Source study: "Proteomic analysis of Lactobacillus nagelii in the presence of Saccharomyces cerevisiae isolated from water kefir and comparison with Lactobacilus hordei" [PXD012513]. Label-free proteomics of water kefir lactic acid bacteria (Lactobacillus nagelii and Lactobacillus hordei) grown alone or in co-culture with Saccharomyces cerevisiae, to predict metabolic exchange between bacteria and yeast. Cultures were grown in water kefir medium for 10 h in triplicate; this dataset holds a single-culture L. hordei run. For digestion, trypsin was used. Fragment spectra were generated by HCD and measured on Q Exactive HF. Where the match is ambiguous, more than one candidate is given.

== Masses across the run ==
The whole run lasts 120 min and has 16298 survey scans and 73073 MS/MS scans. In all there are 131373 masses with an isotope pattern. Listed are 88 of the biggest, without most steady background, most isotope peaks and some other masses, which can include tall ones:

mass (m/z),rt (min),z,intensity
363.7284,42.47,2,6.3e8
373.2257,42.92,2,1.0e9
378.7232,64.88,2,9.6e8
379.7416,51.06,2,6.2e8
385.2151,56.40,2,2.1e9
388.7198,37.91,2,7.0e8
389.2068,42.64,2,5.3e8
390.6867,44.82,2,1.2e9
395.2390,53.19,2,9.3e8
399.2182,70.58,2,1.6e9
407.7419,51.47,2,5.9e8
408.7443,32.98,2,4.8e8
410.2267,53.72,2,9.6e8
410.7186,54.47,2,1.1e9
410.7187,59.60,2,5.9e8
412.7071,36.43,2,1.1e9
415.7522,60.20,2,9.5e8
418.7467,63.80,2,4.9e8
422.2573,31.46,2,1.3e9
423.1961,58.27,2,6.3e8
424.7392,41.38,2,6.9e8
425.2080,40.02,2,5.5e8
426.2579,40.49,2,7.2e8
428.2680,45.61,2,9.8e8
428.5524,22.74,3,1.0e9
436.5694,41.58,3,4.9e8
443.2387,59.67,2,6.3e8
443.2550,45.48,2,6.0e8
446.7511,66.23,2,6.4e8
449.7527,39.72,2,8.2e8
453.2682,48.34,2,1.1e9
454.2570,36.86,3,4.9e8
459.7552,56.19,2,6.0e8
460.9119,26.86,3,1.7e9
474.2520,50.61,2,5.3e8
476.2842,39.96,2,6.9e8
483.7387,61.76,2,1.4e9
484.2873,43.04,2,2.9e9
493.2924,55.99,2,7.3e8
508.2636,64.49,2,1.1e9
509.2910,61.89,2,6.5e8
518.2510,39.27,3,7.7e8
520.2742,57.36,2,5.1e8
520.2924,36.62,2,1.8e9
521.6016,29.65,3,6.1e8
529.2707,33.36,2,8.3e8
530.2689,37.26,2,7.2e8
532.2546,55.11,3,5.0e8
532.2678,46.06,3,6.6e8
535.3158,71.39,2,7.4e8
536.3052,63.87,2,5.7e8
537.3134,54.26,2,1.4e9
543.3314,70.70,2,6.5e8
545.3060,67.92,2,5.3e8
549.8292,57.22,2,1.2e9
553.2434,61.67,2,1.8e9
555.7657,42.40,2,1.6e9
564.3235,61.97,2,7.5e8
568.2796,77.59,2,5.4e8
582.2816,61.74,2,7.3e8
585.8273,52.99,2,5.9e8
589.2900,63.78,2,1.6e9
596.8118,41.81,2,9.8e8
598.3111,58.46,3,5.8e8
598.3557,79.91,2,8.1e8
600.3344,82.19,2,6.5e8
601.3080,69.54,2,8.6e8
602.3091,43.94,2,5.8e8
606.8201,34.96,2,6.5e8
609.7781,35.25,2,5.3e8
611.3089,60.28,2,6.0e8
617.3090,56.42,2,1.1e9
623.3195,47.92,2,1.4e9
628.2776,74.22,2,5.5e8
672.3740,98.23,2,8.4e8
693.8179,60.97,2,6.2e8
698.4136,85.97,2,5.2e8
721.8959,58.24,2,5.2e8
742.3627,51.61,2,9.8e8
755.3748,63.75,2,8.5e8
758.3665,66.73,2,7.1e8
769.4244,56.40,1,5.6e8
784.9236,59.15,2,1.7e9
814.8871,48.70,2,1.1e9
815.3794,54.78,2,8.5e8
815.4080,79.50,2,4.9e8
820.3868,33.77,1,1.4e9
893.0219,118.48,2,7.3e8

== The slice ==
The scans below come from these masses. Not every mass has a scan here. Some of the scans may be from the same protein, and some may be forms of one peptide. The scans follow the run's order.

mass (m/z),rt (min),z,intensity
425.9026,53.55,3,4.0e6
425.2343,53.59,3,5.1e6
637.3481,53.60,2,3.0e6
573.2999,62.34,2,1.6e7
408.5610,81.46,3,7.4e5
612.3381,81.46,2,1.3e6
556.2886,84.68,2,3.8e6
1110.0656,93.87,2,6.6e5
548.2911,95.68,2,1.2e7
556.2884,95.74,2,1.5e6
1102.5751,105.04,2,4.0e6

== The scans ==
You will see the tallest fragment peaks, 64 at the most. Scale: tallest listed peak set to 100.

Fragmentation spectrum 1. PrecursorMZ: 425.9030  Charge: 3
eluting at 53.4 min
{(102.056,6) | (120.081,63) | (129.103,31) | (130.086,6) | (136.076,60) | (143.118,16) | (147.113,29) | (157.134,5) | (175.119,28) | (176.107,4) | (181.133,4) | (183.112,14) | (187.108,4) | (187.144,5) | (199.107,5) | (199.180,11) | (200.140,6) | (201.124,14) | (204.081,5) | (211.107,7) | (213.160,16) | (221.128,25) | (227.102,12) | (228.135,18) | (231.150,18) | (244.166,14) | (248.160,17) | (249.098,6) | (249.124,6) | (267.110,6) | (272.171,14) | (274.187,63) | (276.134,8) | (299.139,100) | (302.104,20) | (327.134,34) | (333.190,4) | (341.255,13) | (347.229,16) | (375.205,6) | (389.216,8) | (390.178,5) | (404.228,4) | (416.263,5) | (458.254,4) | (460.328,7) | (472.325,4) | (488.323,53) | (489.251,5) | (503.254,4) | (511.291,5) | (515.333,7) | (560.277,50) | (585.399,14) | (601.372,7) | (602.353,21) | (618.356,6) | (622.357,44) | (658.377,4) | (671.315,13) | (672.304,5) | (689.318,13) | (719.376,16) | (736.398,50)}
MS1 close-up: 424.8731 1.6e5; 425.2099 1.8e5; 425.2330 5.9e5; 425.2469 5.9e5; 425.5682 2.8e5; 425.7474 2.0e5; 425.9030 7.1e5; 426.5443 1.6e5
Assignments: Imm-E (102.056), Imm-F (120.081), y1 (175.119), y2 (274.187), b3 (341.255), y3 (389.216), a4 (460.328), b4 (488.323), y4 (503.254), y5 (560.277), y6-H2O (671.315), y6-NH3 (672.304), y6 (689.318)
Candidates, best first: {"KIVFPEGNDVR picked at isotope +2": "firm, 99%"}
Source protein: Phosphate acetyltransferase (BSQ49_03225, A0A3Q8CCL4, Liquorilactobacillus hordei)

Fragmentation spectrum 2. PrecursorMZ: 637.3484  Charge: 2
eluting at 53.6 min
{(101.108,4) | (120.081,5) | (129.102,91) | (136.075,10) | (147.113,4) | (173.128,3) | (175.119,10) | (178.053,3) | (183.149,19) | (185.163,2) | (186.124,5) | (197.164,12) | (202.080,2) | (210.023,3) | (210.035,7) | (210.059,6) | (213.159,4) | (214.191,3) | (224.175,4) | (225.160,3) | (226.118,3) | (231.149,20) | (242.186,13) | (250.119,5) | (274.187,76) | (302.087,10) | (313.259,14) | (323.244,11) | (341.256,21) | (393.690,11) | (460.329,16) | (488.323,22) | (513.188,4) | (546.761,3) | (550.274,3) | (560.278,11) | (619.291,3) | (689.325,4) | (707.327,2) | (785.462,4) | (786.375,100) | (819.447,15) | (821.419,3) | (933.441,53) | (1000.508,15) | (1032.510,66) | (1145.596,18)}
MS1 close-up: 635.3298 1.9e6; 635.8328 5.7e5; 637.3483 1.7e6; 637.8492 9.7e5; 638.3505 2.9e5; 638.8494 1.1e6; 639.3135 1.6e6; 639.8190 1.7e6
Assignments: a1 (101.108), Imm-F (120.081), y1 (175.119), internal-IV-CO (185.163), internal-IV (213.159), a2 (214.191), b2-H2O (224.175), b2-NH3 (225.160), b2 (242.186), y2 (274.187), a3 (313.259), b3-H2O (323.244), b3 (341.256), y7++ (393.690), a4 (460.329), b4 (488.323), y5 (560.278), y6 (689.325), y7 (786.375), y8 (933.441), b9 (1000.508), y9 (1032.510), y10 (1145.596)
Candidates, best first: {"KIVFPEGNDVR": "firm, 99%"}
Source protein: Phosphate acetyltransferase (BSQ49_03225, A0A3Q8CCL4, Liquorilactobacillus hordei)

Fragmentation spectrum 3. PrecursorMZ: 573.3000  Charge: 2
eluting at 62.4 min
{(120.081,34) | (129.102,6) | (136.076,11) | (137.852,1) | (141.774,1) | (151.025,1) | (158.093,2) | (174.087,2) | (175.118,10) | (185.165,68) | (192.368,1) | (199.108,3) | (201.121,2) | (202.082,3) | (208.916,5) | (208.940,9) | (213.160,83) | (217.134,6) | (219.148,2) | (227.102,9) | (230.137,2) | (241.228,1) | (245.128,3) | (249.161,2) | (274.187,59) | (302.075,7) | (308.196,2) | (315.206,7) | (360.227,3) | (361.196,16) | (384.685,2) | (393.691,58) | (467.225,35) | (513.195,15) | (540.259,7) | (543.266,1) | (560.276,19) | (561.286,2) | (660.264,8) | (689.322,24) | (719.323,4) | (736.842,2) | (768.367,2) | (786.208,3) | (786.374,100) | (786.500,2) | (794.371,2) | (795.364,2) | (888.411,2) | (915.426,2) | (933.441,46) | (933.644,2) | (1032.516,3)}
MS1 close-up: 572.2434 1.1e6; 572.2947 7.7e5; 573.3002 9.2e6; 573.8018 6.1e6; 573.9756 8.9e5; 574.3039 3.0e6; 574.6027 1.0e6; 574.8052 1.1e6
Relative to scan 2, the neutral mass is about 128.10 Da lighter. Recurring here: that scan's y1, y2, y5, y6, y7, y7++, y8 and y9. Moved by the same mass: scan 2's b3 to 213.160 (b2 here), b4 to 360.227 (b3 here).
Assignments: Imm-F (120.081), y1-NH3 (158.093), y1 (175.118), a2 (185.165), internal-PE-CO (199.108), b2 (213.160), internal-FP-CO (217.134), internal-PE (227.102), internal-FP (245.128), y2 (274.187), b3 (360.227), y7-H2O++ (384.685), y7++ (393.691), y8++ (467.225), internal-PEGND (513.195), y5 (560.276), y6 (689.322), y7-H2O (768.367), y7 (786.374), y8-H2O (915.426), y8 (933.441), y9 (1032.516)
Candidates, best first: {"IVFPEGNDVR": "firm, 99%"}
Source protein: Phosphate acetyltransferase (BSQ49_03225, A0A3Q8CCL4, Liquorilactobacillus hordei)

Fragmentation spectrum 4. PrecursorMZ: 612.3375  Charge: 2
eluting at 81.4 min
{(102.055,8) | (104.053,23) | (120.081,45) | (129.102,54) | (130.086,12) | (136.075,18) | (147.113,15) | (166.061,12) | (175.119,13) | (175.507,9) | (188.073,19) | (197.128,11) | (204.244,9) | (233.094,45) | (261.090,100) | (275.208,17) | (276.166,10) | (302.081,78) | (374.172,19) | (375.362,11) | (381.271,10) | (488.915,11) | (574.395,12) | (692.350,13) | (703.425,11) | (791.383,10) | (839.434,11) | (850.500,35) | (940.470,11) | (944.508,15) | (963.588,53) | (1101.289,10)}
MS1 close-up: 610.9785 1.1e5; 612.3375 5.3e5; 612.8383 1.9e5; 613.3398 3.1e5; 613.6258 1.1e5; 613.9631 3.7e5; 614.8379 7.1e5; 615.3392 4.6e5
Assignments: Imm-E (102.055), Imm-M (104.053), Imm-F (120.081), y1-H2O (129.102), y1-NH3 (130.086), y1 (147.113), a2 (233.094), b2 (261.090), y2 (275.208), b3 (374.172), y5 (574.395), y6 (703.425), y7 (850.500), y8 (963.588)
Candidates, best first: {"MELFESLVKK": "firm, 99%"}
Source protein: Phosphate acetyltransferase (BSQ49_03225, A0A3Q8CCL4, Liquorilactobacillus hordei)

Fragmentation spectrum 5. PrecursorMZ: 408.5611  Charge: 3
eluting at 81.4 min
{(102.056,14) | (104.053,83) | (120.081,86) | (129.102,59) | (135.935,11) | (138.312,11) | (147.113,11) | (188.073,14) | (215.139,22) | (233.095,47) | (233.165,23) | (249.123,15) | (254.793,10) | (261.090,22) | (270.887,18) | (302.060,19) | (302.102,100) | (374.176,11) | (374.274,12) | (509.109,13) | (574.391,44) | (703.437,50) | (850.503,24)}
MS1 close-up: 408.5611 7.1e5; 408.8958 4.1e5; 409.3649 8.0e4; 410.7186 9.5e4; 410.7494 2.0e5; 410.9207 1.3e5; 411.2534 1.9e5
The same neutral mass as scan 4, in a different charge state and at about the same time. Recurring here: that scan's b2, b3, y1, y5, y6 and y7.
Assignments: Imm-E (102.056), Imm-M (104.053), Imm-F (120.081), y1-H2O (129.102), y1 (147.113), a2 (233.095), b2 (261.090), b3 (374.176), y3 (374.274), y5 (574.391), y6 (703.437), y7 (850.503)
Candidates, best first: {"MELFESLVKK": "firm, 99%"}
Source protein: Phosphate acetyltransferase (BSQ49_03225, A0A3Q8CCL4, Liquorilactobacillus hordei)

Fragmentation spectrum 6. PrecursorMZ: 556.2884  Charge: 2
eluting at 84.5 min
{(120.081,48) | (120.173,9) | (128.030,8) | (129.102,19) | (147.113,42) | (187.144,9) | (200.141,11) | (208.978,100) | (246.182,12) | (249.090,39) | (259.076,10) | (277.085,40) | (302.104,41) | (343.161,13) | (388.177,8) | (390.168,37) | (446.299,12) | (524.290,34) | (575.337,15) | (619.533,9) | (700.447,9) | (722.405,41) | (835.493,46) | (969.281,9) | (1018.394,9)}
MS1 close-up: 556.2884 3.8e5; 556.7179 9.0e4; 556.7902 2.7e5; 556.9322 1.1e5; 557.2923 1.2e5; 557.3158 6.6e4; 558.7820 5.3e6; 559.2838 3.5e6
Assignments: Imm-F (120.081), y1-H2O (129.102), y1 (147.113), y2 (246.182), a2 (249.090), b2-H2O (259.076), b2 (277.085), b3 (390.168), y4 (446.299), prec-CH4SO++ (524.290), y5 (575.337), y6 (722.405), y7 (835.493)
Candidates, best first: {"M(ox)ELFESLVK": "firm, 99%"}
Source protein: Phosphate acetyltransferase (BSQ49_03225, A0A3Q8CCL4, Liquorilactobacillus hordei)

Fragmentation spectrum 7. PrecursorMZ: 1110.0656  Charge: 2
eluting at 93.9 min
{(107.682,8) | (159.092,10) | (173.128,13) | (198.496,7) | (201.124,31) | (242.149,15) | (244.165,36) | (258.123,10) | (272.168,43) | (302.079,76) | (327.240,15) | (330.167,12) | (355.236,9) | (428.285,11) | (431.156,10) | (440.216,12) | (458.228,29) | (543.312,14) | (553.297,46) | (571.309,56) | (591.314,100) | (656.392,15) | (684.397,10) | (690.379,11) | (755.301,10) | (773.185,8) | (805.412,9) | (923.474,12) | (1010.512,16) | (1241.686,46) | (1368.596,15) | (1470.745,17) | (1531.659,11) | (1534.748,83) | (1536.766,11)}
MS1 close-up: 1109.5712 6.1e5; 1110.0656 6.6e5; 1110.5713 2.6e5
Assignments: internal-IS-CO (173.128), internal-IS (201.124), b3 (242.149), y2 (244.165), a4 (327.240), internal-ISE (330.167), b4 (355.236), a6 (543.312), b6-H2O (553.297), b6 (571.309), y5 (591.314), b7 (684.397), y6 (690.379), y7 (805.412), y14-CH4SO (1470.745), y14 (1534.748)
Candidates, best first: {"LAGISELPEGM(ox)SVIDVPSYPK picked at isotope +1": "good, 90%"}
Source protein: Phosphate acetyltransferase (BSQ49_03225, A0A3Q8CCL4, Liquorilactobacillus hordei)

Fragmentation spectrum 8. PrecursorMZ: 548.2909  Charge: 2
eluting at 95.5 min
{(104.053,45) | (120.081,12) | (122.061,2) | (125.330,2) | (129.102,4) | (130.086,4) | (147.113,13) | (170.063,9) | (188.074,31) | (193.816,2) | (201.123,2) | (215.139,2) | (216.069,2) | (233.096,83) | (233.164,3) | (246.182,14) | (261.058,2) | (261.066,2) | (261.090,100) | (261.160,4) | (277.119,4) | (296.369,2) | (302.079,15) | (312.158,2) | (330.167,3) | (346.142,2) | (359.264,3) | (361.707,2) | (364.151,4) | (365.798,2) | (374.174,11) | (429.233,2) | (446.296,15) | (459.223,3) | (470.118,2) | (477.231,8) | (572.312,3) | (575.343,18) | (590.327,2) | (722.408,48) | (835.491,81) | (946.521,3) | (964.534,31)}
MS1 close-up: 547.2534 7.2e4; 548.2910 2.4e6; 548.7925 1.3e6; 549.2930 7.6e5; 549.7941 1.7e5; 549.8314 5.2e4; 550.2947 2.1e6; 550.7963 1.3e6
Against scan 6, this peptide measures about 16.00 Da lighter. Shared peaks include that scan's y1, y2, y4, y5, y6 and y7. Moved by the same mass: that scan's b2 to 261.090, b3 to 374.174.
Assignments: Imm-M (104.053), Imm-F (120.081), y1-H2O (129.102), y1-NH3 (130.086), y1 (147.113), internal-SL (201.123), y4-NH3++ (215.139), a2 (233.096), internal-LF-CO (233.164), y2 (246.182), b2 (261.090), internal-LF (261.160), internal-FE (277.119), internal-ESL (330.167), internal-FES-H2O (346.142), y3 (359.264), y6++ (361.707), internal-FES (364.151), b3 (374.174), internal-ESLV (429.233), y4 (446.296), internal-LFES (477.231), y5 (575.343), y6 (722.408), y7 (835.491), y8-H2O (946.521), y8 (964.534)
Candidates, best first: {"MELFESLVK": "firm, 99%"}
Source protein: Phosphate acetyltransferase (BSQ49_03225, A0A3Q8CCL4, Liquorilactobacillus hordei)

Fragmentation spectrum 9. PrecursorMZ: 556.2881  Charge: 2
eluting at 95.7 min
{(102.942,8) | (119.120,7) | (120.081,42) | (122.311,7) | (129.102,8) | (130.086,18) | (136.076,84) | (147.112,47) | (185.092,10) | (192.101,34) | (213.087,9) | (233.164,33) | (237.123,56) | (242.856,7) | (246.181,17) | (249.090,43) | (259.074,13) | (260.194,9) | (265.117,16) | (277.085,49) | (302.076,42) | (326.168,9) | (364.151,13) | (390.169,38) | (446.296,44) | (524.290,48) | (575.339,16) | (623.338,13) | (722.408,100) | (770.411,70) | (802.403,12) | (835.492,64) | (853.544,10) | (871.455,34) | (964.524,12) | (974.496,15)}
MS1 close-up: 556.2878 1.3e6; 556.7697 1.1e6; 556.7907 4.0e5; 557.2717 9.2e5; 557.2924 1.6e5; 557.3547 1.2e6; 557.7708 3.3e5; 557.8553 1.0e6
The same precursor as scan 6, but 11 min later. Shared peaks include scan 6's b2, b3, y1, y2, y4, y5, y6 and y7.
Assignments: Imm-F (120.081), y1-H2O (129.102), y1-NH3 (130.086), y1 (147.112), b2-CH4SO (213.087), y2 (246.181), a2 (249.090), b2-H2O (259.074), b2 (277.085), b3-CH4SO (326.168), internal-FES (364.151), b3 (390.169), y4 (446.296), prec-CH4SO++ (524.290), y5 (575.339), y6 (722.408), y7 (835.492), y8 (964.524)
Candidates, best first: {"M(ox)ELFESLVK": "firm, 99%"}
Source protein: Phosphate acetyltransferase (BSQ49_03225, A0A3Q8CCL4, Liquorilactobacillus hordei)

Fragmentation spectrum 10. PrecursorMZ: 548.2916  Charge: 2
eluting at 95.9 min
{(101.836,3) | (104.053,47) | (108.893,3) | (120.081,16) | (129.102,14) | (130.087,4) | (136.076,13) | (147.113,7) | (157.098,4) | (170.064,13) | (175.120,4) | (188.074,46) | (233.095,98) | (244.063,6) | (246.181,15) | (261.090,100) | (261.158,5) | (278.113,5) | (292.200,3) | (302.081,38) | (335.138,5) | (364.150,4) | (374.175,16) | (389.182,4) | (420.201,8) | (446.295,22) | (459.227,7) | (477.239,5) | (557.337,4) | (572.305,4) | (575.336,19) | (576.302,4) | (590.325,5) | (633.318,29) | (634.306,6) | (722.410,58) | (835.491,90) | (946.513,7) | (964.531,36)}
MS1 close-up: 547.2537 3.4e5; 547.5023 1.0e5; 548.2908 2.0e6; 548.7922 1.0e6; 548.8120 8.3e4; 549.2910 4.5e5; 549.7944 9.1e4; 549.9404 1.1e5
The same precursor as scan 8 and at about the same time. The peaks in common include that scan's b3, y1, y2, y4, y5, y6, y7 and y8.
Assignments: Imm-M (104.053), Imm-F (120.081), y1-H2O (129.102), y1-NH3 (130.087), y1 (147.113), a2 (233.095), y2 (246.181), b2 (261.090), internal-LF (261.158), internal-FES (364.150), b3 (374.175), y4 (446.295), y5-H2O (557.337), y5 (575.336), y6 (722.410), y7 (835.491), y8-H2O (946.513), y8 (964.531)
Candidates, best first: {"MELFESLVK": "firm, 99%"}
Source protein: Phosphate acetyltransferase (BSQ49_03225, A0A3Q8CCL4, Liquorilactobacillus hordei)

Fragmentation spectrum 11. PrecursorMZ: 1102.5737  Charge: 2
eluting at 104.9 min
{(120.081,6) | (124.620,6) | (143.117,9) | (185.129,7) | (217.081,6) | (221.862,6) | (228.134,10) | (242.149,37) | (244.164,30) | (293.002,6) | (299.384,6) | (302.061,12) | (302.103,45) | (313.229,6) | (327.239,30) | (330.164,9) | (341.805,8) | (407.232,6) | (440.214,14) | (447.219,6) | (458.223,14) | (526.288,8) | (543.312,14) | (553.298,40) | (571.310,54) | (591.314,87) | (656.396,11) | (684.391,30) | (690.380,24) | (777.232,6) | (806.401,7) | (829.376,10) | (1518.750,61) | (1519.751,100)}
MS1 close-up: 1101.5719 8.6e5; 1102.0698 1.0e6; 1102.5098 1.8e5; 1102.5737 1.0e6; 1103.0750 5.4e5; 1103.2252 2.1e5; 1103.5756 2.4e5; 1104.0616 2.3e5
Assignments: b2 (185.129), internal-SE (217.081), b3 (242.149), y2 (244.164), internal-ISE (330.164), y3 (407.232), a6 (543.312), b6-H2O (553.298), b6 (571.310), y5 (591.314), a7 (656.396), b7 (684.391), y6 (690.380), y14 (1518.750), y14 M+1 (1519.751)
Candidates, best first: {"LAGISELPEGMSVIDVPSYPK picked at isotope +2": "good, 90%"}
Source protein: Phosphate acetyltransferase (BSQ49_03225, A0A3Q8CCL4, Liquorilactobacillus hordei)

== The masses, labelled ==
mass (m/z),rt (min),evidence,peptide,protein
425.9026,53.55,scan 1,KIVFPEGNDVR picked at isotope +2,Phosphate acetyltransferase (A0A3Q8CCL4)
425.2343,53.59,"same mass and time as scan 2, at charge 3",KIVFPEGNDVR,Phosphate acetyltransferase (A0A3Q8CCL4)
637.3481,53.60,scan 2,KIVFPEGNDVR,Phosphate acetyltransferase (A0A3Q8CCL4)
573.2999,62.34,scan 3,IVFPEGNDVR,Phosphate acetyltransferase (A0A3Q8CCL4)
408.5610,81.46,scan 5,MELFESLVKK,Phosphate acetyltransferase (A0A3Q8CCL4)
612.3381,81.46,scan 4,MELFESLVKK,Phosphate acetyltransferase (A0A3Q8CCL4)
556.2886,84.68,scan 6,M(ox)ELFESLVK,Phosphate acetyltransferase (A0A3Q8CCL4)
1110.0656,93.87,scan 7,LAGISELPEGM(ox)SVIDVPSYPK picked at isotope +1,Phosphate acetyltransferase (A0A3Q8CCL4)
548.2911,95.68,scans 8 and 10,MELFESLVK,Phosphate acetyltransferase (A0A3Q8CCL4)
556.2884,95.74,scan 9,M(ox)ELFESLVK,Phosphate acetyltransferase (A0A3Q8CCL4)
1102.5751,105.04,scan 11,LAGISELPEGMSVIDVPSYPK picked at isotope +2,Phosphate acetyltransferase (A0A3Q8CCL4)

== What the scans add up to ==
- Scans 1, 2, 3, 4, 5, 6, 7, 8, 9, 10 and 11: 5 peptides of Phosphate acetyltransferase (BSQ49_03225, A0A3Q8CCL4, Liquorilactobacillus hordei). These scans cover residues 1-10, 17-27 and 55-75 of its 324 residues.